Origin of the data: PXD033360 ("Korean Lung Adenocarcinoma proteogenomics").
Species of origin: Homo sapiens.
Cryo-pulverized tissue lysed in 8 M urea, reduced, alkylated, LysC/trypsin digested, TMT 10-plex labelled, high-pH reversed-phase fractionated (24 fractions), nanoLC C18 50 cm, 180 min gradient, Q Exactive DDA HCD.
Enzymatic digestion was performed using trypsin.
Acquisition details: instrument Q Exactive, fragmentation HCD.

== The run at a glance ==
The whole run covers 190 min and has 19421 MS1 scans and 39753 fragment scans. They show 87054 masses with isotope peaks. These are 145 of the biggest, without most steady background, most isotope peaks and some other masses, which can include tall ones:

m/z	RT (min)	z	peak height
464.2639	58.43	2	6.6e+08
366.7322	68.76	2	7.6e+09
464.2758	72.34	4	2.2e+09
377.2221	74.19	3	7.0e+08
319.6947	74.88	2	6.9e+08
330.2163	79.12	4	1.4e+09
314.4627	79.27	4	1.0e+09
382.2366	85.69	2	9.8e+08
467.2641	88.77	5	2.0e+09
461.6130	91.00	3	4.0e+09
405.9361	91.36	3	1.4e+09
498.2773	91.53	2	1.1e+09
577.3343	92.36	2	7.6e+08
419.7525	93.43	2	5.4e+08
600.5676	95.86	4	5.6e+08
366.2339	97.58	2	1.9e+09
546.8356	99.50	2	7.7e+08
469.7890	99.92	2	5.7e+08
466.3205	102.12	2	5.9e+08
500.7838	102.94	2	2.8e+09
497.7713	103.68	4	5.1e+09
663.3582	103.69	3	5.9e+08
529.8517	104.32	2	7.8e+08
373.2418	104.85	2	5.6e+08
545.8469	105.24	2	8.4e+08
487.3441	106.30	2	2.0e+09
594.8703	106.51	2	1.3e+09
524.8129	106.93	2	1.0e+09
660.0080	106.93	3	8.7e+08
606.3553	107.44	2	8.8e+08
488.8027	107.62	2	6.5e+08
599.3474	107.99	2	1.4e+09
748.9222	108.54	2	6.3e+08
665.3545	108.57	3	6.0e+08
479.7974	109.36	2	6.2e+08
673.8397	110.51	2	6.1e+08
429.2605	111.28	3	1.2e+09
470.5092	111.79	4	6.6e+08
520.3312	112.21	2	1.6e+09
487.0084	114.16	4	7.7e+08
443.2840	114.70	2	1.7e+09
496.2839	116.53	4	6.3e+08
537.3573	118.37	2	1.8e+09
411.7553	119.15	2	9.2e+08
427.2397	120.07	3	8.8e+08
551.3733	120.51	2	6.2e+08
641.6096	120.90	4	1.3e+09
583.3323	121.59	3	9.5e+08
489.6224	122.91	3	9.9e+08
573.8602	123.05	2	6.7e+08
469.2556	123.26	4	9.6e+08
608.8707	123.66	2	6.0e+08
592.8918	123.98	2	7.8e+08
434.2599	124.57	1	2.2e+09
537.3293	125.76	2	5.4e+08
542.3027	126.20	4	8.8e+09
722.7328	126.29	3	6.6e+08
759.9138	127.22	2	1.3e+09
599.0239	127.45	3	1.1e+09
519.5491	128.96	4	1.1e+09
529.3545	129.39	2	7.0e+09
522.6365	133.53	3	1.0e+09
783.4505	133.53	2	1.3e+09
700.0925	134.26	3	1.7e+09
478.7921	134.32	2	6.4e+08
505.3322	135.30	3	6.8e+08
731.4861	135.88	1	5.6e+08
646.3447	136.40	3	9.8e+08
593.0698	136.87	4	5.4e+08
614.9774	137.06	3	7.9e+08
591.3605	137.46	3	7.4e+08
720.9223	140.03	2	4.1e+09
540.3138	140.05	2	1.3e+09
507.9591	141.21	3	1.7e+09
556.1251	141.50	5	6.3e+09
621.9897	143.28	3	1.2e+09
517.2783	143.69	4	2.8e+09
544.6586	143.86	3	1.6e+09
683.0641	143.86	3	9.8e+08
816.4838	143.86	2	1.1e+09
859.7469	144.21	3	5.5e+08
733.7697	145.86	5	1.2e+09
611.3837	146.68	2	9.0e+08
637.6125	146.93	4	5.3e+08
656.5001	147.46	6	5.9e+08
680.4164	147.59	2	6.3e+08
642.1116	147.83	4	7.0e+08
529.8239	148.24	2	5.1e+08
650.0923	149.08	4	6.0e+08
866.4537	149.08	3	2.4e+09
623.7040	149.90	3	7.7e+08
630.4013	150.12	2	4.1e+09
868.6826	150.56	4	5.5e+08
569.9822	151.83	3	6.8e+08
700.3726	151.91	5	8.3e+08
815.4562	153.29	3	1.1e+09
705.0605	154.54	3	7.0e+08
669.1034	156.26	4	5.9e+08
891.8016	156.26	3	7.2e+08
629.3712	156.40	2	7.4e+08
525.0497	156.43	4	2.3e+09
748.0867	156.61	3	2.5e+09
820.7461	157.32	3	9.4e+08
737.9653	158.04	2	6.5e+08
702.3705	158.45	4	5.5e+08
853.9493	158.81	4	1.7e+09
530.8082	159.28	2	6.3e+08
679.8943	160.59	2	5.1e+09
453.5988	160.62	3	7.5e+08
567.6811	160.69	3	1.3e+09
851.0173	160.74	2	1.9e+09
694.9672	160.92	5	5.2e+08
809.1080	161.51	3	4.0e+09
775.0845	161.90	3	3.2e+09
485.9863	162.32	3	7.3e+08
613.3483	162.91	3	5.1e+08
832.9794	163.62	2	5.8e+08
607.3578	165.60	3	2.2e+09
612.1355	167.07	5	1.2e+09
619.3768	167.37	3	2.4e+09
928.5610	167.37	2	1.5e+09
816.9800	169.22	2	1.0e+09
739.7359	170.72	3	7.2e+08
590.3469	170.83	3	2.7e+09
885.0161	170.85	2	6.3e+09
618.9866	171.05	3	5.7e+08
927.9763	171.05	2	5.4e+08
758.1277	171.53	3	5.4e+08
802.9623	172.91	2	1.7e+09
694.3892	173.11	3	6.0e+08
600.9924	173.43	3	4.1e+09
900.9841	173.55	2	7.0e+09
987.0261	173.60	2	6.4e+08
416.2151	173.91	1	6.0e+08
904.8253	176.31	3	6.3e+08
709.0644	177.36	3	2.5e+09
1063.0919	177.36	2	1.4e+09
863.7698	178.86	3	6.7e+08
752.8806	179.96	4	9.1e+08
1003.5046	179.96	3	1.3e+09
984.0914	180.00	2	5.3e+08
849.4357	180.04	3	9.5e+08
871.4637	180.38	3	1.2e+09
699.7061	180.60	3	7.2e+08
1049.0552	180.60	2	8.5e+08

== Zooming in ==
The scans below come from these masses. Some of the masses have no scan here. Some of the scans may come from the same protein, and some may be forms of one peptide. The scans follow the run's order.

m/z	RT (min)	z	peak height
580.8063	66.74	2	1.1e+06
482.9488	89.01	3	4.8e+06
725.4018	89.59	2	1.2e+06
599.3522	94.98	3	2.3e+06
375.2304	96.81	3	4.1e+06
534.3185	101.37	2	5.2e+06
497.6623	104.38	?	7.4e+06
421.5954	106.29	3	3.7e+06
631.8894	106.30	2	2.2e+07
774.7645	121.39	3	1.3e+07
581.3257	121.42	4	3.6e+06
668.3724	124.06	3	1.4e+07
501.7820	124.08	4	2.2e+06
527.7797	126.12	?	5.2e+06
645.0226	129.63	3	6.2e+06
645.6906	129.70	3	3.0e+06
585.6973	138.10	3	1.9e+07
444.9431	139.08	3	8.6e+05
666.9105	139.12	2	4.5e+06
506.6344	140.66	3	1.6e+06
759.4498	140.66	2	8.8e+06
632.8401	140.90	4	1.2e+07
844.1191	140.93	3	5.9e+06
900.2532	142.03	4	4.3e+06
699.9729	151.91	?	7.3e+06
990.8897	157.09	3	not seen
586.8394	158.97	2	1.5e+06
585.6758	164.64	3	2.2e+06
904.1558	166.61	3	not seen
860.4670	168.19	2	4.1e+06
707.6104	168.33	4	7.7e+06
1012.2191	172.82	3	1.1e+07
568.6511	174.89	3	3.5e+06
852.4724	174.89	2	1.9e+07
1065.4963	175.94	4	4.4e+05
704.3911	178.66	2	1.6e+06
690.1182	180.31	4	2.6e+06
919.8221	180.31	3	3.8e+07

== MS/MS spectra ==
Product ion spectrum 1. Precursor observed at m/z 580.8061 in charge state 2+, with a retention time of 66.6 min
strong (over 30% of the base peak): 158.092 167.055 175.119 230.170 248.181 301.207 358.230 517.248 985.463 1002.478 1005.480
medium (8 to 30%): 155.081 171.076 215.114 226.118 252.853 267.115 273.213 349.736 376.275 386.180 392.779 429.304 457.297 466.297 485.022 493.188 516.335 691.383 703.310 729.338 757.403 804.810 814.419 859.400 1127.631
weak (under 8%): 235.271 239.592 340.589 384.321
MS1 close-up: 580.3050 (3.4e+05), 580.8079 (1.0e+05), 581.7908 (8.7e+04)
Proposed peptide: [+229.1629]-AGVGEGGGGGGR as its M+1 isotope
Probability correct: 99%
Next best: none
From: Inactive phospholipase C-like protein 2 (PLCL2, Q9UPR0)
Fragment assignments:
ion	m/z
y1-NH3	158.092
y1	175.119
y2-NH3	215.114
tag ion	230.170
a1	273.213
b1	301.207
b2	358.230
y5-NH3	386.180
a3	429.304
b3	457.297
y7	517.248
y9	703.310
b7	757.403
b8	814.419
y11	859.400

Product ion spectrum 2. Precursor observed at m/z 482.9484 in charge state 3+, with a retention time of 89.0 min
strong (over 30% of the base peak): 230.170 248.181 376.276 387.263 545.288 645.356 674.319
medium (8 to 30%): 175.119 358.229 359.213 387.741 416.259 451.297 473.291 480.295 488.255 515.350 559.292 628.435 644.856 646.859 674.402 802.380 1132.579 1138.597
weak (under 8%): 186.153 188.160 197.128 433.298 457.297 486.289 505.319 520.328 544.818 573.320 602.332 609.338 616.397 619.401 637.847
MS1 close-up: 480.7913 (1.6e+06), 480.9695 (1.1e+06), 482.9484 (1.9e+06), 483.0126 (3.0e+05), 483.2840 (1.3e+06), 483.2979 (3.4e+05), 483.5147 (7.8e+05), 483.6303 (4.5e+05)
Proposed peptide: [+229.1629]-EEADQIRK[+229.1629]
Probability correct: 99%
Next best: none
From: Coiled-coil domain-containing protein 186 (CCDC186, Q7Z3E2)
Fragment assignments:
ion	m/z
tag ion	230.170
b1	359.213
y1	376.276
y4²⁺	387.263
y6²⁺	480.295
b2	488.255
y2-NH3	515.350
y7²⁺	544.818
b3	559.292
y3-NH3	628.435
b4	674.319
b5	802.380

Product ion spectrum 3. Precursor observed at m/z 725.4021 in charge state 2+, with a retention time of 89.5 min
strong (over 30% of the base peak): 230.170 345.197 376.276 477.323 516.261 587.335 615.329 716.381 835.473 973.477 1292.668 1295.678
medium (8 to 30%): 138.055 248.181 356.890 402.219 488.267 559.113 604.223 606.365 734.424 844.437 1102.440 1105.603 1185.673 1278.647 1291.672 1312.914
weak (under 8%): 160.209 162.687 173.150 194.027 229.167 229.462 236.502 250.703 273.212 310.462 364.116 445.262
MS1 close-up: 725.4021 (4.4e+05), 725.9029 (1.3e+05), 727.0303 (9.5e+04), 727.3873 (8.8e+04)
Proposed peptide: [+229.1629]-DGNVTQETK[+229.1629]
Probability correct: 99%
Next best: none
From: Nipped-B-like protein (NIPBL, Q6KC79)
Fragment assignments:
ion	m/z
tag ion	230.170
b1	345.197
y1	376.276
b2	402.219
y2	477.323
a3	488.267
b3	516.261
a4	587.335
y3	606.365
b4	615.329
b5	716.381
y4	734.424
y5	835.473
b6	844.437
b7	973.477
y8	1105.603

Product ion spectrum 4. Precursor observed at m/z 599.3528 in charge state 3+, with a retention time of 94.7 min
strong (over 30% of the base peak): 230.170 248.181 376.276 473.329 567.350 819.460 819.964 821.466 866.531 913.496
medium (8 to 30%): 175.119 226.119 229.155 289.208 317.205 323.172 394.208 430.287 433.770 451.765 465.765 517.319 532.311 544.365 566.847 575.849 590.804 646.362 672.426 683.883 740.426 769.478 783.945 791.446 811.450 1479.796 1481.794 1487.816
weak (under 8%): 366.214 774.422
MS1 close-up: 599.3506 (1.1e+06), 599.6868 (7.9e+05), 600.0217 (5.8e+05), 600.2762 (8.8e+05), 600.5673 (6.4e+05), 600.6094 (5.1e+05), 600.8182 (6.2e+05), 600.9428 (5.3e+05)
Proposed peptide: [+229.1629]-SISEQRPPQAPK[+229.1629]
Probability correct: 99%
Next best: none
From: NHS-like protein 3 (NHSL3, Q9P206)
Fragment assignments:
ion	m/z
PQ internal	226.119
tag ion	230.170
a1	289.208
b1	317.205
PPQ internal	323.172
y1	376.276
PPQA internal	394.208
b2	430.287
y6²⁺	433.770
b6²⁺	465.765
y2	473.329
b3	517.319
y3	544.365
y8²⁺	575.849
b4	646.362
y4	672.426
y10²⁺	683.883
y11²⁺	740.426
y5	769.478
b5	774.422
y6	866.531
b6-NH3	913.496

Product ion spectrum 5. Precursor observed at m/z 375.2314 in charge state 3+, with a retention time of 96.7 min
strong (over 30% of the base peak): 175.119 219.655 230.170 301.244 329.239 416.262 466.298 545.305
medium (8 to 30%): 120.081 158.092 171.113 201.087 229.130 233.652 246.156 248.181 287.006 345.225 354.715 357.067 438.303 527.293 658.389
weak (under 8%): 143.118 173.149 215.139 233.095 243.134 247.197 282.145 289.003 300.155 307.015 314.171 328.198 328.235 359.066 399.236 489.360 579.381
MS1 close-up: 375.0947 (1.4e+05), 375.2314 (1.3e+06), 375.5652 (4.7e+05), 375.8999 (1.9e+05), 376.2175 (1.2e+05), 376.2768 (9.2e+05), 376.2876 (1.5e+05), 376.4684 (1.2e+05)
Proposed peptide: [+229.1629]-VHLEAVAR
Probability correct: 99%
Next best: none
From: E3 ubiquitin-protein ligase TRIM65 (TRIM65, Q6PJ69)
Fragment assignments:
ion	m/z
AV-CO internal	143.118
y1-NH3	158.092
AV internal	171.113
y1	175.119
EA internal	201.087
LE-CO internal	215.139
y2-NH3	229.130
tag ion	230.170
b2²⁺	233.652
LE internal	243.134
y2	246.156
EAV-H2O internal	282.145
EAV internal	300.155
a1	301.244
LEA internal	314.171
y3-NH3	328.198
b1	329.239
y3	345.225
b4²⁺	354.715
y4-NH3	399.236
y4	416.262
a2	438.303
b2	466.298
y5-H2O	527.293
y5	545.305
b3	579.381
y6	658.389

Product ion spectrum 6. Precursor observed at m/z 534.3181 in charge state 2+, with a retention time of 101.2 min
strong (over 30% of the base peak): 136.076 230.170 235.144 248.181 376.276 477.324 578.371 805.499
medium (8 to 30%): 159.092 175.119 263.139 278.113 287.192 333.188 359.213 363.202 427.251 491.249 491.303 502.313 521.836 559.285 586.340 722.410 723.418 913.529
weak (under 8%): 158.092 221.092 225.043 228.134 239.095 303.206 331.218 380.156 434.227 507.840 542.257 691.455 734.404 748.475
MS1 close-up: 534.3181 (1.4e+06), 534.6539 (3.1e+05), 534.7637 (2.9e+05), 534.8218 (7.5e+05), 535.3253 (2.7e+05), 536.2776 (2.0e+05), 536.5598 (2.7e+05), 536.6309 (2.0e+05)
Proposed peptide: VYGGLTTK[+229.1629]
Probability correct: 99%
Next best: none
From: Programmed cell death 6-interacting protein (PDCD6IP, Q8WUM4)
Fragment assignments:
ion	m/z
immonium Y	136.076
YG internal	221.092
GGL internal	228.134
tag ion	230.170
a2	235.144
b2	263.139
YGG internal	278.113
y1	376.276
y2	477.324
y3	578.371
y4	691.455
y5	748.475
y6	805.499

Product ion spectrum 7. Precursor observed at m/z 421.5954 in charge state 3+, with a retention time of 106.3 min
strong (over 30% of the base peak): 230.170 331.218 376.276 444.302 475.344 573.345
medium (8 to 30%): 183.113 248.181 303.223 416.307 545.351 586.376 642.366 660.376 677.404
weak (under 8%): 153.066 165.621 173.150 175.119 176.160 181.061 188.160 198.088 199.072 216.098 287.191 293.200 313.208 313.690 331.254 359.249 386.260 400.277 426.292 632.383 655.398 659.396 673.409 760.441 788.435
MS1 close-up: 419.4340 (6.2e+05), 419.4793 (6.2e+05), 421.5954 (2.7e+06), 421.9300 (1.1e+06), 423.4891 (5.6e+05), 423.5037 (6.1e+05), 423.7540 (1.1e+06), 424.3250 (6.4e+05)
Proposed peptide: [+229.1629]-TLESQVK[+229.1629]
Probability correct: 99%
Next best: none
From: NIF3-like protein 1 (NIF3L1, Q9GZT8) (or a close relative)
Fragment assignments:
ion	m/z
SQ-H2O internal	198.088
SQ internal	216.098
tag ion	230.170
a1	303.223
b1	331.218
y1-NH3	359.249
y1	376.276
a2	416.307
b2-H2O	426.292
b2	444.302
y2	475.344
a3	545.351
b3	573.345
y3-NH3	586.376
a4	632.383
b4-H2O	642.366
b4	660.376
y4-NH3	673.409
a5	760.441
b5	788.435

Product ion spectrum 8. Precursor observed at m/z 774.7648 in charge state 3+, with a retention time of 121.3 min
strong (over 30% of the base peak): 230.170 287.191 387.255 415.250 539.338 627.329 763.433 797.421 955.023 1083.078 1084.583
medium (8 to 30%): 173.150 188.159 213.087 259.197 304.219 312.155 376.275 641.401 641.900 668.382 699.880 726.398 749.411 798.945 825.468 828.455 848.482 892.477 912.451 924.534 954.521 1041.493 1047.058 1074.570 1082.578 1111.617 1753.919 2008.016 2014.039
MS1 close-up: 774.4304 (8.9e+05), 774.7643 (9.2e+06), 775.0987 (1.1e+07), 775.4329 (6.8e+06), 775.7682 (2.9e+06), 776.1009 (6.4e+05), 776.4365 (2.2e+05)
Proposed peptide: [+229.1629]-GQPDVVVK[+229.1629]EDEEYK[+229.1629]
Probability correct: 99%
Next best: none
From: Acetyl-CoA acetyltransferase, mitochondrial (ACAT1, P24752)
Fragment assignments:
ion	m/z
PD internal	213.087
tag ion	230.170
a1	259.197
b1	287.191
PDV internal	312.155
y1	376.275
a2	387.255
b2	415.250
y2	539.338
b4	627.329
b8²⁺	641.401
b8²⁺ 13C	641.900
y3	668.382
y7²⁺	699.880
b5	726.398
y8²⁺	749.411
b10²⁺	763.433
y4	797.421
y9²⁺	798.945
b6	825.468
y10²⁺	848.482
b12²⁺	892.477
y5	912.451
b7	924.534
y12²⁺	954.521
y12²⁺ 13C	955.023
y6	1041.493

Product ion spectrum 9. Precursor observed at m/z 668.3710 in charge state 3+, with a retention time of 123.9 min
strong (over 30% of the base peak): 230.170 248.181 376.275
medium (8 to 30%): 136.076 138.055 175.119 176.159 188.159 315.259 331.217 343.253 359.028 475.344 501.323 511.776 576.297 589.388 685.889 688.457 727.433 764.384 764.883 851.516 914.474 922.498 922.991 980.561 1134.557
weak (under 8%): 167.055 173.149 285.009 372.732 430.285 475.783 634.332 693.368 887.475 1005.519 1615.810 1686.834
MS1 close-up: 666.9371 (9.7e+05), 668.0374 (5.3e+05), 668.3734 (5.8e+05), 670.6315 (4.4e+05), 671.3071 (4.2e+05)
Proposed peptide: [+229.1629]-TVASRYDEYVNVK[+229.1629] as its M+1 isotope
Probability correct: 99%
Next best: none
From: Programmed cell death 6-interacting protein (PDCD6IP, Q8WUM4)
Fragment assignments:
ion	m/z
immonium Y	136.076
tag ion	230.170
b1	331.217
b5²⁺	372.732
y1	376.275
b2	430.285
y2	475.344
b3	501.323
b7²⁺	511.776
b8²⁺	576.297
y3	589.388
y4	688.457
b5-NH3	727.433
b11²⁺	764.384
b11²⁺ 13C	764.883
y5	851.516
y6	980.561
b7-NH3	1005.519
b8-NH3	1134.557

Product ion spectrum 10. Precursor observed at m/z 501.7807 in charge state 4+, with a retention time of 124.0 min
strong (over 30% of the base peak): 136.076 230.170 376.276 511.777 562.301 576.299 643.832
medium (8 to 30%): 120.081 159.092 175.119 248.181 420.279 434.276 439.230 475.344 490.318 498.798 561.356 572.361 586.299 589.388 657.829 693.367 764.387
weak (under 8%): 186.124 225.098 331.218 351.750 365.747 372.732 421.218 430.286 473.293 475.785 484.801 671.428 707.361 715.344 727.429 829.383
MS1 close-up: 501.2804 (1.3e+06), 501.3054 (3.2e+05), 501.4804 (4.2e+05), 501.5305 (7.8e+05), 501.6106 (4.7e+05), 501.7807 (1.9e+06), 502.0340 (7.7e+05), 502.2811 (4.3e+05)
Proposed peptide: [+229.1629]-TVASRYDEYVNVK[+229.1629] as its M+2 isotope
Probability correct: 99%
Next best: none
From: Programmed cell death 6-interacting protein (PDCD6IP, Q8WUM4)
Fragment assignments:
ion	m/z
immonium Y	136.076
tag ion	230.170
b1	331.218
b5²⁺	372.732
y1	376.276
b2	430.286
y2	475.344
b7²⁺	511.777
y3-NH3	572.361
b8²⁺	576.299
y3	589.388
b9²⁺	657.829
y4-NH3	671.428
b10²⁺	707.361
b5-NH3	727.429
b11²⁺	764.387

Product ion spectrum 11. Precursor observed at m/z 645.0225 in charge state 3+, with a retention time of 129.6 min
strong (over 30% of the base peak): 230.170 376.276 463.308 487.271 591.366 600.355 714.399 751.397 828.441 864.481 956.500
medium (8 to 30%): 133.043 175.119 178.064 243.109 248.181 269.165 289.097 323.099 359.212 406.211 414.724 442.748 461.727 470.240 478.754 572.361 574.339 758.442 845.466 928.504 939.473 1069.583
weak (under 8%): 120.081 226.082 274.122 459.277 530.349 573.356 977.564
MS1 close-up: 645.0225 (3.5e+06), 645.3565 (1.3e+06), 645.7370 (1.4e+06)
Proposed peptide: [+229.1629]-EQLNNQILC[+57.0215]QSK[+229.1629]
Probability correct: 99%
Next best: none
From: Unconventional myosin-Vb (MYO5B, Q9ULV0)
Fragment assignments:
ion	m/z
immonium C(cam)	133.043
tag ion	230.170
NQ internal	243.109
LC[+57.0215] internal	274.122
C[+57.0215]Q internal	289.097
b1	359.212
y1	376.276
a2	459.277
y2	463.308
b2-NH3	470.240
b2	487.271
a3	572.361
y3-H2O	573.356
y3-NH3	574.339
y3	591.366
b3	600.355
b4	714.399
y4	751.397
b5	828.441
y5	864.481
a6	928.504
b6-NH3	939.473
b6	956.500
y6	977.564
b7	1069.583

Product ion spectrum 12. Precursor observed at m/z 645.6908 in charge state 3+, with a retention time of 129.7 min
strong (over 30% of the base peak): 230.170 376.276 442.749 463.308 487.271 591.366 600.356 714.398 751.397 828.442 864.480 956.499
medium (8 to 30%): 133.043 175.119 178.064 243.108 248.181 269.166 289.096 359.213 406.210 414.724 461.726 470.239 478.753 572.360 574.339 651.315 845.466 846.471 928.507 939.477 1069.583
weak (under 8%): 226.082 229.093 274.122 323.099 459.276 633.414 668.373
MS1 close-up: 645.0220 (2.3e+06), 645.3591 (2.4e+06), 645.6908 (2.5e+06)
Proposed peptide: [+229.1629]-EQLNNQILC[+57.0215]QSK[+229.1629] as its M+2 isotope
Probability correct: 99%
Next best: none
From: Unconventional myosin-Vb (MYO5B, Q9ULV0)
Fragment assignments:
ion	m/z
immonium C(cam)	133.043
NN internal	229.093
tag ion	230.170
NQ internal	243.108
LC[+57.0215] internal	274.122
C[+57.0215]Q internal	289.096
b1	359.213
y1	376.276
a2	459.276
y2	463.308
QLNN internal	470.239
b2	487.271
a3	572.360
y3-NH3	574.339
y3	591.366
b3	600.356
b4	714.398
y4	751.397
b5	828.442
y5-H2O	846.471
y5	864.480
a6	928.507
b6-NH3	939.477
b6	956.499
b7	1069.583

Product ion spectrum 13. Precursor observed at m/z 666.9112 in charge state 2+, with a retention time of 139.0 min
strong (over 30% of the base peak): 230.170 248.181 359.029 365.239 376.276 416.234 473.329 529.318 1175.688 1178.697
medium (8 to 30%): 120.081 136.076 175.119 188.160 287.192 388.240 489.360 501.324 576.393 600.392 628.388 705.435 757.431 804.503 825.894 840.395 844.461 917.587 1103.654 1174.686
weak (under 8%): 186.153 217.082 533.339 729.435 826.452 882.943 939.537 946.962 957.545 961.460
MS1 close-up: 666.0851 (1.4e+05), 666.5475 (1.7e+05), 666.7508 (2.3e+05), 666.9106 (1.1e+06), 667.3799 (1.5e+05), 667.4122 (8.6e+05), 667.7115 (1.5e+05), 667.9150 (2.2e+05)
Proposed peptide: [+229.1629]-GELVESLK[+229.1629]
Probability correct: 99%
Next best: none
From: Lipid droplet-regulating VLDL assembly factor AUP1 (AUP1, Q9Y679) (or a close relative)
Fragment assignments:
ion	m/z
ES internal	217.082
tag ion	230.170
b1	287.192
y1	376.276
a2	388.240
b2	416.234
y2	489.360
a3	501.324
b3	529.318
y3	576.393
a4	600.392
b4	628.388
y4	705.435
a5	729.435
b5	757.431
y5	804.503
b6-H2O	826.452
b6	844.461
y6	917.587
b7-H2O	939.537
b7	957.545

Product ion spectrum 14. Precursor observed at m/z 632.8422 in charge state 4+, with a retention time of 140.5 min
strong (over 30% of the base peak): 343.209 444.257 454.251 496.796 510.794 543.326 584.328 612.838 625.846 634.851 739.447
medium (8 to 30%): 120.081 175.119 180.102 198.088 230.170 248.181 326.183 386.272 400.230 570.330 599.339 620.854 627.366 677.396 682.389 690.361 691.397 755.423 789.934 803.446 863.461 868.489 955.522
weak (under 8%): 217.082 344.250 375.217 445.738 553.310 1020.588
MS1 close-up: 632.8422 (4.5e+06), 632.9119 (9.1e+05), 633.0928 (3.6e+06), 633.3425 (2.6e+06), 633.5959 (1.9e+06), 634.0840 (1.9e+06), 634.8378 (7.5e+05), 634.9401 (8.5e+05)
Proposed peptide: [+229.1629]-RHPETGLFTLQSELM[+15.9949]VTPAR
Probability correct: 99%
Next best: none
From: Advanced glycosylation end product-specific receptor (AGER, Q15109)
Fragment assignments:
ion	m/z
immonium F	120.081
y1	175.119
SE internal	217.082
tag ion	230.170
y3-NH3	326.183
y3	343.209
b4²⁺	375.217
b1	386.272
y4	444.257
b6-NH3²⁺	445.738
b6²⁺	454.251
b7²⁺	510.794
y5	543.326
b8²⁺	584.328
b9-H2O²⁺	625.846
b9²⁺	634.851
b10-H2O²⁺	682.389
y6	690.361
b10²⁺	691.397
y7-CH4SO	739.447
b11²⁺	755.423
b12-H2O²⁺	789.934
y7	803.446
b13²⁺	863.461
y8-CH4SO	868.489
y9-CH4SO	955.522
b7	1020.588

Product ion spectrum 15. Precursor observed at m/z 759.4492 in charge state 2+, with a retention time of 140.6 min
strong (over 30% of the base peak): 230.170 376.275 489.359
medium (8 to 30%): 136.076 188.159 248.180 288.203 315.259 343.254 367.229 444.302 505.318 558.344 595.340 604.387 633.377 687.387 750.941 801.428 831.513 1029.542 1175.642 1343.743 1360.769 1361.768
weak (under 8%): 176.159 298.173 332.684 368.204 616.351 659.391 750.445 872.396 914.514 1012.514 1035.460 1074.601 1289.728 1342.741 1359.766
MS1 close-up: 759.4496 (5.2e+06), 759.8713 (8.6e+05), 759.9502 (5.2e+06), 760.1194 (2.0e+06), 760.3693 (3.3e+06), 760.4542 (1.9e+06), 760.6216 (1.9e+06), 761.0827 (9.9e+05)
Proposed peptide: [+229.1629]-LTNENLDLK[+229.1629]
Probability correct: 99%
Next best: none
From: Unconventional myosin-Vb (MYO5B, Q9ULV0)
Fragment assignments:
ion	m/z
tag ion	230.170
a1	315.259
b1	343.254
y1	376.275
b2	444.302
y2	489.359
b3	558.344
y3	604.387
a4	659.391
b4	687.387
precursor-H2O²⁺	750.445
precursor-NH3²⁺	750.941
b5	801.428
y5	831.513
b6	914.514
b7-NH3	1012.514
b7	1029.542
y7	1074.601
y8	1175.642

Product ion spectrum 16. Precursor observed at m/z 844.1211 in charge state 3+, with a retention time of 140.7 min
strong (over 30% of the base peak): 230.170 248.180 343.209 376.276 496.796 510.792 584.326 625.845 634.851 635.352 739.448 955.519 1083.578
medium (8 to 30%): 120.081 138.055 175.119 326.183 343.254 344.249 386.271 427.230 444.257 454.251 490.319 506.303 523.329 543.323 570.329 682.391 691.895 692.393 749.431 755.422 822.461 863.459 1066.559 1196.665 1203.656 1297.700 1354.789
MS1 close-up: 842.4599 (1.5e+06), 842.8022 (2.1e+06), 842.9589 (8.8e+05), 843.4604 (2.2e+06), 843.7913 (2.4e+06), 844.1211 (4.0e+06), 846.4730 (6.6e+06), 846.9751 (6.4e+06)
Proposed peptide: [+229.1629]-RHPETGLFTLQSELM[+15.9949]VTPAR as its M+2 isotope
Probability correct: 99%
Next best: none
From: Advanced glycosylation end product-specific receptor (AGER, Q15109)
Fragment assignments:
ion	m/z
immonium F	120.081
y1	175.119
tag ion	230.170
y3-NH3	326.183
y3	343.209
b1	386.271
y4-NH3	427.230
y4	444.257
b6²⁺	454.251
b2-NH3	506.303
b7²⁺	510.792
b2	523.329
y5	543.323
b8²⁺	584.326
b9-H2O²⁺	625.845
b9²⁺	634.851
b9²⁺ 13C	635.352
b10-H2O²⁺	682.391
y7-CH4SO	739.448
b4	749.431
b11²⁺	755.422
b13²⁺	863.459
y9-CH4SO	955.519
y10-CH4SO	1083.578
y11-CH4SO	1196.665

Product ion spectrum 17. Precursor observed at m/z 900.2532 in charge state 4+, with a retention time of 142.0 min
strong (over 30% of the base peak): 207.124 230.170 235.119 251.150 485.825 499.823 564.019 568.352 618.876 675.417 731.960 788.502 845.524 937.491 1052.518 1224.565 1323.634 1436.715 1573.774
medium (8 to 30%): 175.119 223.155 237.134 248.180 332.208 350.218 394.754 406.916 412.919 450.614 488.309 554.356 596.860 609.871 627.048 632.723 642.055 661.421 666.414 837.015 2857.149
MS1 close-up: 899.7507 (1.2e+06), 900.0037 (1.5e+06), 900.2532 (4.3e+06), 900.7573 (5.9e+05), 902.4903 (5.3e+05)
Proposed peptide: [+229.1629]-NSK[+229.1629]PIHTTILNPHVHVIGEDAAC[+57.0215]IAYIR
Probability correct: 90%
Next best: none
From: Calcium/calmodulin-dependent protein kinase type II subunit beta (CAMK2B, Q13554) (or a close relative)
Fragment assignments:
ion	m/z
y1	175.119
tag ion	230.170
HVI internal	350.218
b3²⁺	394.754
b7³⁺	412.919
b5²⁺	499.823
b6²⁺	568.352
b7-H2O²⁺	609.871
b7²⁺	618.876
b3	788.502
y8	937.491
y9	1052.518

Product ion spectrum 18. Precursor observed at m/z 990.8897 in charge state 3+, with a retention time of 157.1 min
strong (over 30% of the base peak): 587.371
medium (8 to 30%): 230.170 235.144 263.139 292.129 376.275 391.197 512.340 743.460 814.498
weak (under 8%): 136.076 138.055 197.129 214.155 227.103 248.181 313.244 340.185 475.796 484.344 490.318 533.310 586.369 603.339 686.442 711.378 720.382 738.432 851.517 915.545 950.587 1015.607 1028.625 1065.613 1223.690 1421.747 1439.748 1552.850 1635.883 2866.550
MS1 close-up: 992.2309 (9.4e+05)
Proposed peptide: VYQIPGK[+229.1629]PEIVDSASELTAGVPNK[+229.1629]
Probability correct: 90%
Next best: none
From: Advanced glycosylation end product-specific receptor (AGER, Q15109)
Fragment assignments:
ion	m/z
immonium Y	136.076
VP internal	197.129
PE internal	227.103
tag ion	230.170
a2	235.144
b2	263.139
YQ internal	292.129
PEI internal	340.185
y1	376.275
b3	391.197
y2	490.318
PGK[+229.1629] internal	512.340
y3	587.371
y4	686.442
PGK[+229.1629]PE internal	738.432
y5	743.460
y6	814.498
PGK[+229.1629]PEI internal	851.517
y7	915.545
b7	1015.607
y8	1028.625
b9-H2O	1223.690

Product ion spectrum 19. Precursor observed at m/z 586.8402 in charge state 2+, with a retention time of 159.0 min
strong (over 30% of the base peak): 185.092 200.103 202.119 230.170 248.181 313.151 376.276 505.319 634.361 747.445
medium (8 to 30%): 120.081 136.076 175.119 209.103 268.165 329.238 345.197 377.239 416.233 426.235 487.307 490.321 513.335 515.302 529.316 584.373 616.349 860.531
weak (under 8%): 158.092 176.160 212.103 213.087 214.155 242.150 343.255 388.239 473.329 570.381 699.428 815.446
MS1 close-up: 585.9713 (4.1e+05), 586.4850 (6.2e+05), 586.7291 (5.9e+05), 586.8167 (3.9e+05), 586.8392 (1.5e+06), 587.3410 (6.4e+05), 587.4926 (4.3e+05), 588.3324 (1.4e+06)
Proposed peptide: [+42.0106]-AAQLLEEK[+229.1629]
Probability correct: 99%
Next best: none
From: E3 ubiquitin-protein ligase TRIM65 (TRIM65, Q6PJ69)
Fragment assignments:
ion	m/z
b2	185.092
AQ internal	200.103
QL-CO internal	214.155
tag ion	230.170
QL internal	242.150
b3	313.151
y1	376.276
b4	426.235
y2-H2O	487.307
y2	505.319
y3-H2O	616.349
y3	634.361
y4	747.445
y5	860.531

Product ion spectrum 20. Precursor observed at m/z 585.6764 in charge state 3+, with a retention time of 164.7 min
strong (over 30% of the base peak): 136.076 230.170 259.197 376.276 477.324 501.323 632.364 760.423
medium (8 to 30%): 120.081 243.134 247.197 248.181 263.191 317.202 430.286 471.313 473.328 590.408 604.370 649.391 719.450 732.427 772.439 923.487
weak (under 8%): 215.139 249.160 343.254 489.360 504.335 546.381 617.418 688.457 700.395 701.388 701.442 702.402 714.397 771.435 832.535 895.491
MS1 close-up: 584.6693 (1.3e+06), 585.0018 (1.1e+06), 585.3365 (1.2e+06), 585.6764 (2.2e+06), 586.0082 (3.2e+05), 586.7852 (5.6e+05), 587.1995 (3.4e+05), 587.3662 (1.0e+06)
Proposed peptide: [+229.1629]-SIAMQYLELTK[+229.1629]
Probability correct: 99%
Next best: none
From: von Willebrand factor A domain-containing protein 8 (VWA8, A3KMH1)
Fragment assignments:
ion	m/z
immonium Y	136.076
LT internal	215.139
tag ion	230.170
LE internal	243.134
b1	317.202
y1	376.276
b2	430.286
a3	473.328
y2	477.324
b3	501.323
y3	590.408
a4	604.370
b4	632.364
y4-H2O	701.442
y4	719.450
a5	732.427
b5	760.423
y5	832.535
a6	895.491
b6	923.487

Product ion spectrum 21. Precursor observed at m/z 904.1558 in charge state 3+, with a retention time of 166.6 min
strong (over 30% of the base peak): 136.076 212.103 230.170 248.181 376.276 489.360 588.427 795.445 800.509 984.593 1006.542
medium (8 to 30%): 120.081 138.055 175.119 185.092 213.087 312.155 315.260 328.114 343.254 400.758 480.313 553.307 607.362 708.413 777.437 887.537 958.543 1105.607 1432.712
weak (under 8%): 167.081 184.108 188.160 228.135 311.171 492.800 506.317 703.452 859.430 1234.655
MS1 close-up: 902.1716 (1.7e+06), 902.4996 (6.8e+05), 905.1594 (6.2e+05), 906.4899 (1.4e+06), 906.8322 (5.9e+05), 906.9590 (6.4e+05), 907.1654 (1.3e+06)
Proposed peptide: [+229.1629]-LYTTSPNVEESYLPSPDVLK[+229.1629]
Probability correct: 99%
Next best: none
From: Inactive phospholipase C-like protein 2 (PLCL2, Q9UPR0)
Fragment assignments:
ion	m/z
immonium Y	136.076
SP-H2O internal	167.081
PN-CO internal	184.108
SP internal	185.092
PN internal	212.103
PD internal	213.087
tag ion	230.170
PNV internal	311.171
PDV internal	312.155
a1	315.260
b1	343.254
y1	376.276
y5²⁺	400.758
y2	489.360
y7²⁺	492.800
b2	506.317
y3	588.427
b3	607.362
y4	703.452
b4	708.413
b5-H2O	777.437
b5	795.445
y5	800.509
y6	887.537
y7	984.593
b7	1006.542
b8	1105.607
b9	1234.655
b11-H2O	1432.712

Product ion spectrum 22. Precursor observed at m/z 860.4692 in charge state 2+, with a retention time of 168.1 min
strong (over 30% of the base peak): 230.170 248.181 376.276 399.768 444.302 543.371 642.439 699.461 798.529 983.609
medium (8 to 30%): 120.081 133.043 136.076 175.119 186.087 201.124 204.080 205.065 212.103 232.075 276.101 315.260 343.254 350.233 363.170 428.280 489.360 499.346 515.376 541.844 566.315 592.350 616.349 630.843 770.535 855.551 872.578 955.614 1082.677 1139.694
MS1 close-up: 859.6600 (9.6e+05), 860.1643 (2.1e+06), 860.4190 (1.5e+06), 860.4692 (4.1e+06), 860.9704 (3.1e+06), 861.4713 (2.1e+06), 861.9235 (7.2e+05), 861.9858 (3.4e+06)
Proposed peptide: [+229.1629]-ITVVGVGQVGM[+15.9949]AC[+57.0215]AI
Probability correct: 99%
Next best: none
From: L-lactate dehydrogenase B chain (LDHB, P07195)
Fragment assignments:
ion	m/z
immonium C(cam)	133.043
GQ internal	186.087
TV internal	201.124
AC[+57.0215]-CO internal	204.080
GM[+15.9949] internal	205.065
tag ion	230.170
AC[+57.0215] internal	232.075
GM[+15.9949]A internal	276.101
a1	315.260
b1	343.254
y3	363.170
b2	444.302
a3	515.376
b3	543.371
b4	642.439
b5	699.461
a6	770.535
b6	798.529
b7	855.551
a8	955.614
b8	983.609
b9	1082.677
b10	1139.694

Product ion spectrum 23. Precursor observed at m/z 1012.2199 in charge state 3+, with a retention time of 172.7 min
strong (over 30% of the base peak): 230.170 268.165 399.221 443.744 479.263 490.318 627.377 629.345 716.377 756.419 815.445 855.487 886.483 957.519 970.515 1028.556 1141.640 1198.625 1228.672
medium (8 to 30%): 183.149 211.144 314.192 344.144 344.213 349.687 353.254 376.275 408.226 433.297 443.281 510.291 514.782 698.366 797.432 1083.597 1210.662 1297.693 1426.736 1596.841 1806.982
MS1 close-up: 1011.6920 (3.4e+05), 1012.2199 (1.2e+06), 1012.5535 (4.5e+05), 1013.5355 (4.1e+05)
Proposed peptide: [+229.1629]-NVGESVAAALSPLGIEVDIDVEHGGK[+229.1629]
Probability correct: 99%
Next best: none
From: Sequestosome-1 (SQSTM1, Q13501)
Fragment assignments:
ion	m/z
PL-CO internal	183.149
PL internal	211.144
tag ion	230.170
PLG internal	268.165
y4²⁺	314.192
EVD internal	344.144
b1	344.213
y1	376.275
GIEV internal	399.221
y2	433.297
b2	443.281
y3	490.318
PLGIE internal	510.291
y4	627.377
b4	629.345
b5-H2O	698.366
b5	716.377
y5	756.419
b6-H2O	797.432
b6	815.445
y6	855.487
b7	886.483
b8	957.519
y7	970.515
b9	1028.556
y8	1083.597
b10	1141.640
y9	1198.625
b11-H2O	1210.662
b11	1228.672
y10	1297.693
y11	1426.736
y13	1596.841
y15	1806.982

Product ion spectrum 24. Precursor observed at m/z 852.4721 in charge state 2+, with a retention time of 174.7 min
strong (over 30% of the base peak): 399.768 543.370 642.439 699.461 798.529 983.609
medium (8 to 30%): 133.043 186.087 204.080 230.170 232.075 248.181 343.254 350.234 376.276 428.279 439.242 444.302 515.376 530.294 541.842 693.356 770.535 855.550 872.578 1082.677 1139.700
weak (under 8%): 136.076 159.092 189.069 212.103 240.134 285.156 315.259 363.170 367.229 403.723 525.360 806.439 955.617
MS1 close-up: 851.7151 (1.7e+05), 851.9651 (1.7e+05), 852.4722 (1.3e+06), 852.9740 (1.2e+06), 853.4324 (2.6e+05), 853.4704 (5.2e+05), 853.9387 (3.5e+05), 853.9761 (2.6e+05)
Against scan 22, the neutral mass is about 15.99 Da lighter. Recurring here: that scan's b4, b5, b6, b7, b8, b9, b10 and y3.
Proposed peptide: [+229.1629]-ITVVGVGQVGMAC[+57.0215]AI
Probability correct: 99%
Next best: none
From: L-lactate dehydrogenase B chain (LDHB, P07195)
Fragment assignments:
ion	m/z
immonium C(cam)	133.043
GQ internal	186.087
GM internal	189.069
AC[+57.0215]-CO internal	204.080
tag ion	230.170
AC[+57.0215] internal	232.075
VGQ internal	285.156
a1	315.259
b1	343.254
y3	363.170
b2	444.302
a3	515.376
b3-H2O	525.360
b3	543.370
b4	642.439
b5	699.461
a6	770.535
b6	798.529
b7	855.550
a8	955.617
b8	983.609
b9	1082.677
b10	1139.700

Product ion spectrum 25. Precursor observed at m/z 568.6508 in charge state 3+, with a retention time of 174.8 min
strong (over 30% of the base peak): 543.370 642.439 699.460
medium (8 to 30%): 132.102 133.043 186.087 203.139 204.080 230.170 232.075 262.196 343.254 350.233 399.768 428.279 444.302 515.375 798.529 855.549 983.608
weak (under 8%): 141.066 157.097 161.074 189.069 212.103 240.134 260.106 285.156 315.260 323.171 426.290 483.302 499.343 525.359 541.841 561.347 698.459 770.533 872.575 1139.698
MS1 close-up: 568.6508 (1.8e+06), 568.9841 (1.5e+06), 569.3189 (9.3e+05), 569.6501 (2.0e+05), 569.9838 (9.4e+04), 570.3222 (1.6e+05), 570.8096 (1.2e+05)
Same neutral mass as scan 24, at another charge and at about the same time. Shared peaks include scan 24's b2, b3, b4, b5, b6, b7, b8 and b10.
Proposed peptide: [+229.1629]-ITVVGVGQVGMAC[+57.0215]AI
Probability correct: 99%
Next best: none
From: L-lactate dehydrogenase B chain (LDHB, P07195)
Fragment assignments:
ion	m/z
y1	132.102
immonium C(cam)	133.043
VG internal	157.097
GM-CO internal	161.074
GQ internal	186.087
GM internal	189.069
y2	203.139
AC[+57.0215]-CO internal	204.080
tag ion	230.170
AC[+57.0215] internal	232.075
GMA internal	260.106
VGQ internal	285.156
a1	315.260
b1	343.254
b2-H2O	426.290
b2	444.302
a3	515.375
b3-H2O	525.359
b3	543.370
b4	642.439
b5	699.460
a6	770.533
b6	798.529
b7	855.549
b8	983.608
b10	1139.698

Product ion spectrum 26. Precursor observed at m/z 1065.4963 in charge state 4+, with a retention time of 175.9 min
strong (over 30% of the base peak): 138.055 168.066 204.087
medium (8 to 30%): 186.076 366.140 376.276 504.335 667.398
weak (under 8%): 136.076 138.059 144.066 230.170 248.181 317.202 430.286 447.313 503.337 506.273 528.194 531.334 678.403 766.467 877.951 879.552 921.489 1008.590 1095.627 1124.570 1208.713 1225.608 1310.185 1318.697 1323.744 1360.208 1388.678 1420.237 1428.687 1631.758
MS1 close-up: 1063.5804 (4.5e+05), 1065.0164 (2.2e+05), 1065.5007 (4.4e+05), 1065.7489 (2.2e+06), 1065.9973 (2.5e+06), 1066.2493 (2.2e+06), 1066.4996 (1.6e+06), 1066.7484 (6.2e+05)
Proposed peptide: [+229.1629]-SLTFN[+1622.5816]ETYQDISELVYGAK[+229.1629]
Probability correct: 90%
Next best: none
From: Antithrombin-III (SERPINC1, P01008)
Fragment assignments:
ion	m/z
immonium Y	136.076
oxonium HexNAc fragment	138.055
oxonium HexNAc fragment	144.066
oxonium HexNAc-2H2O	168.066
oxonium HexNAc-H2O	186.076
oxonium HexNAc	204.087
tag ion	230.170
b1	317.202
oxonium HexHexNAc	366.140
y1	376.276
b2	430.286
y2	447.313
a3	503.337
y3	504.335
oxonium Hex2HexNAc	528.194
b3	531.334
y4	667.398
b4	678.403
y5	766.467
y6	879.552
b6	921.489
y7	1008.590
y8	1095.627
y9	1208.713
Y0²⁺	1318.697
y10	1323.744
Y1²⁺	1420.237
b10	1428.687

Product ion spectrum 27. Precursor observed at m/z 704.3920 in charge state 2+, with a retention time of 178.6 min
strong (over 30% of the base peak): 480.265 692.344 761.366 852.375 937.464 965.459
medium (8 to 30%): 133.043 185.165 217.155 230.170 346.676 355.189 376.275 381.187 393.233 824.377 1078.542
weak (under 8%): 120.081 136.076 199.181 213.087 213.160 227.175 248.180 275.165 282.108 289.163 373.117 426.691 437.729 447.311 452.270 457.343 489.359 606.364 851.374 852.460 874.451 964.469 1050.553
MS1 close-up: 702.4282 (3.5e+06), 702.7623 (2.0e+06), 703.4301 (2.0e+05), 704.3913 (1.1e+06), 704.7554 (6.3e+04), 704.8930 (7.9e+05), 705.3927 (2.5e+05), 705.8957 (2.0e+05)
Proposed peptide: [+229.1629]-YSPDC[+57.0215]IIIVV
Probability correct: 99%
Next best: none
From: L-lactate dehydrogenase B chain (LDHB, P07195)
Fragment assignments:
ion	m/z
immonium C(cam)	133.043
immonium Y	136.076
IV-CO internal	185.165
II-CO internal	199.181
PD internal	213.087
IV internal	213.160
y2	217.155
II internal	227.175
tag ion	230.170
PDC[+57.0215] internal	373.117
b1	393.233
a2	452.270
b2	480.265
b4	692.344
a5	824.377
b5	852.375
a6	937.464
b6	965.459
a7	1050.553
b7	1078.542

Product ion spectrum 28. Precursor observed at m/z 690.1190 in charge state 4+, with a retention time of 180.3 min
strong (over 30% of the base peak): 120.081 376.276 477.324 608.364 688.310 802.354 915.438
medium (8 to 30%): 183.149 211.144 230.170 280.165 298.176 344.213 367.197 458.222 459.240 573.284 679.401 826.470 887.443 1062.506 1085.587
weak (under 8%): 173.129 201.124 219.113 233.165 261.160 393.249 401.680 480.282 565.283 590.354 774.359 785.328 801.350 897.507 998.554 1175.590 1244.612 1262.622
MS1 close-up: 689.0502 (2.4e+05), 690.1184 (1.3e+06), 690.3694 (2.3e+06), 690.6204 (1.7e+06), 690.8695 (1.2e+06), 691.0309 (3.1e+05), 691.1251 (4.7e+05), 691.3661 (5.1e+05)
Proposed peptide: [+229.1629]-NDNDNIFLSPLSISTAFAMTK[+229.1629]
Probability correct: 99%
Next best: none
From: Antithrombin-III (SERPINC1, P01008)
Fragment assignments:
ion	m/z
immonium F	120.081
LS-CO internal	173.129
PL-CO internal	183.149
LS internal	201.124
PL internal	211.144
AF internal	219.113
tag ion	230.170
IF-CO internal	233.165
IF internal	261.160
LSP-H2O internal	280.165
LSP internal	298.176
b1	344.213
y1	376.276
b2	459.240
y2	477.324
b3	573.284
y3-H2O	590.354
y3	608.364
y4	679.401
b4	688.310
a5	774.359
b5-NH3	785.328
b5	802.354
y5	826.470
a6	887.443
y6	897.507
b6	915.438
y7	998.554
b7	1062.506
y8	1085.587
b8	1175.590
b9-H2O	1244.612
b9	1262.622

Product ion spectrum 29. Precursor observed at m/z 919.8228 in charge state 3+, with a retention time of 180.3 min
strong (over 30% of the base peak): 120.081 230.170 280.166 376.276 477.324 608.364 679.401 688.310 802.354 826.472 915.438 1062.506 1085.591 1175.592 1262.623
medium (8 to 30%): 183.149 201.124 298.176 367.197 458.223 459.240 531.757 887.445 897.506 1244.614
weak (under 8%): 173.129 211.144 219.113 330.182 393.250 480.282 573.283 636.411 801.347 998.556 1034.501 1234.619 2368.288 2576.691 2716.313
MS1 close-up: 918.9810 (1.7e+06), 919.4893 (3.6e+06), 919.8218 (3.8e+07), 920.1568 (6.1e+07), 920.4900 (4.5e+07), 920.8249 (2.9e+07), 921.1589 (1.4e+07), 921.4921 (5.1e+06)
Same neutral mass as scan 28, in a different charge state and at about the same time. Recurring here: scan 28's y1, y2, y3, y4, y5, y6, y7 and y8.
Proposed peptide: [+229.1629]-NDNDNIFLSPLSISTAFAMTK[+229.1629]
Probability correct: 99%
Next best: none
From: Antithrombin-III (SERPINC1, P01008)
Fragment assignments:
ion	m/z
immonium F	120.081
LS-CO internal	173.129
PL-CO internal	183.149
LS internal	201.124
PL internal	211.144
AF internal	219.113
tag ion	230.170
LSP-H2O internal	280.166
LSP internal	298.176
y1	376.276
b2	459.240
y2	477.324
b3	573.283
y3	608.364
y4	679.401
b4	688.310
b5	802.354
y5	826.472
a6	887.445
y6	897.506
b6	915.438
y7	998.556
b7	1062.506
y8	1085.591
b8	1175.592
a9	1234.619
b9-H2O	1244.614
b9	1262.623

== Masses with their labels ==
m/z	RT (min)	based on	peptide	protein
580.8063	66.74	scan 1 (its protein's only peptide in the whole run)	[+229.1629]-AGVGEGGGGGGR as its M+1 isotope	PLCL2 (rests on one peptide)
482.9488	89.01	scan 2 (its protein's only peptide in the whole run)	[+229.1629]-EEADQIRK[+229.1629]	CCDC186 (rests on one peptide)
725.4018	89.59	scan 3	[+229.1629]-DGNVTQETK[+229.1629]	NIPBL
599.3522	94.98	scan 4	[+229.1629]-SISEQRPPQAPK[+229.1629]	NHSL3
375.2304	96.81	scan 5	[+229.1629]-VHLEAVAR	TRIM65
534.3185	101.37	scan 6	VYGGLTTK[+229.1629]	PDCD6IP
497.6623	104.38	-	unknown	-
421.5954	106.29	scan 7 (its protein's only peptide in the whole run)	[+229.1629]-TLESQVK[+229.1629]	NIF3L1 (or a close relative) (rests on one peptide)
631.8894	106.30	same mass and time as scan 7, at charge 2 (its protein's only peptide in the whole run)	[+229.1629]-TLESQVK[+229.1629]	NIF3L1 (or a close relative) (rests on one peptide)
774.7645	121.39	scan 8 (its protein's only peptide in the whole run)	[+229.1629]-GQPDVVVK[+229.1629]EDEEYK[+229.1629]	ACAT1 (rests on one peptide)
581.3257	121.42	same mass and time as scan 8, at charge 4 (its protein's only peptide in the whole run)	[+229.1629]-GQPDVVVK[+229.1629]EDEEYK[+229.1629]	ACAT1 (rests on one peptide)
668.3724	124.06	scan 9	[+229.1629]-TVASRYDEYVNVK[+229.1629] as its M+1 isotope	PDCD6IP
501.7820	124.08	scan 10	[+229.1629]-TVASRYDEYVNVK[+229.1629] as its M+2 isotope	PDCD6IP
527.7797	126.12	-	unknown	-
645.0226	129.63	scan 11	[+229.1629]-EQLNNQILC[+57.0215]QSK[+229.1629]	MYO5B
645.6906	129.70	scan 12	[+229.1629]-EQLNNQILC[+57.0215]QSK[+229.1629] as its M+2 isotope	MYO5B
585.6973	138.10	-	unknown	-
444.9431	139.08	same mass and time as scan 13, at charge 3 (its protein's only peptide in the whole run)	[+229.1629]-GELVESLK[+229.1629]	AUP1 (or a close relative) (rests on one peptide)
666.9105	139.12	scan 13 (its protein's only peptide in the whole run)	[+229.1629]-GELVESLK[+229.1629]	AUP1 (or a close relative) (rests on one peptide)
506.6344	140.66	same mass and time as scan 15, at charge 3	[+229.1629]-LTNENLDLK[+229.1629]	MYO5B
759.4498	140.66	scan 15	[+229.1629]-LTNENLDLK[+229.1629]	MYO5B
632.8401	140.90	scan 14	[+229.1629]-RHPETGLFTLQSELM[+15.9949]VTPAR	AGER
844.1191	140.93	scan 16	[+229.1629]-RHPETGLFTLQSELM[+15.9949]VTPAR as its M+2 isotope	AGER
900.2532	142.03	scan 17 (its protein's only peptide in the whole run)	[+229.1629]-NSK[+229.1629]PIHTTILNPHVHVIGEDAAC[+57.0215]IAYIR	CAMK2B (or a close relative) (rests on one peptide)
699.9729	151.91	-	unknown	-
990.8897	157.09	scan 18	VYQIPGK[+229.1629]PEIVDSASELTAGVPNK[+229.1629]	AGER
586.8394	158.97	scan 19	[+42.0106]-AAQLLEEK[+229.1629]	TRIM65
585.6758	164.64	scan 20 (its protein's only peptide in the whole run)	[+229.1629]-SIAMQYLELTK[+229.1629]	VWA8 (rests on one peptide)
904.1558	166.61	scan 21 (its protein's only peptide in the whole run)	[+229.1629]-LYTTSPNVEESYLPSPDVLK[+229.1629]	PLCL2 (rests on one peptide)
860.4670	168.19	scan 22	[+229.1629]-ITVVGVGQVGM[+15.9949]AC[+57.0215]AI	LDHB
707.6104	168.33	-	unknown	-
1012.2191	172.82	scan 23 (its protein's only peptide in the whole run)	[+229.1629]-NVGESVAAALSPLGIEVDIDVEHGGK[+229.1629]	SQSTM1 (rests on one peptide)
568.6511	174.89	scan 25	[+229.1629]-ITVVGVGQVGMAC[+57.0215]AI	LDHB
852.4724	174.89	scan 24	[+229.1629]-ITVVGVGQVGMAC[+57.0215]AI	LDHB
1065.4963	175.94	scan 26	[+229.1629]-SLTFN[+1622.5816]ETYQDISELVYGAK[+229.1629]	SERPINC1
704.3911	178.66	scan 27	[+229.1629]-YSPDC[+57.0215]IIIVV	LDHB
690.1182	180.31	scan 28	[+229.1629]-NDNDNIFLSPLSISTAFAMTK[+229.1629]	SERPINC1
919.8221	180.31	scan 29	[+229.1629]-NDNDNIFLSPLSISTAFAMTK[+229.1629]	SERPINC1

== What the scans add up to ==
- Scans 1 and 21: 2 peptides of Inactive phospholipase C-like protein 2 (PLCL2, Q9UPR0). These scans cover residues 30-41 and 543-562 of its 1127 residues.
- Scans 5 and 19: 2 peptides of E3 ubiquitin-protein ligase TRIM65 (TRIM65, Q6PJ69). These scans cover residues 2-9 and 222-229 of its 517 residues.
- Scans 6, 9 and 10: 2 peptides of Programmed cell death 6-interacting protein (PDCD6IP, Q8WUM4). These scans cover residues 286-298 and 607-614 of its 868 residues.
- Scans 11, 12 and 15: 2 peptides of Unconventional myosin-Vb (MYO5B, Q9ULV0). These scans cover residues 1032-1043 and 1402-1410 of its 1848 residues.
- Scans 14, 16 and 18: 2 peptides of Advanced glycosylation end product-specific receptor (AGER, Q15109). These scans cover residues 117-140 and 179-198 of its 404 residues.
- Scans 22, 24, 25 and 27: 2 peptides of L-lactate dehydrogenase B chain (LDHB, P07195). These scans cover residues 24-38 and 128-137 of its 334 residues.
- Scans 26, 28 and 29: 2 peptides of Antithrombin-III (SERPINC1, P01008). These scans cover residues 103-123 and 183-201 of its 464 residues.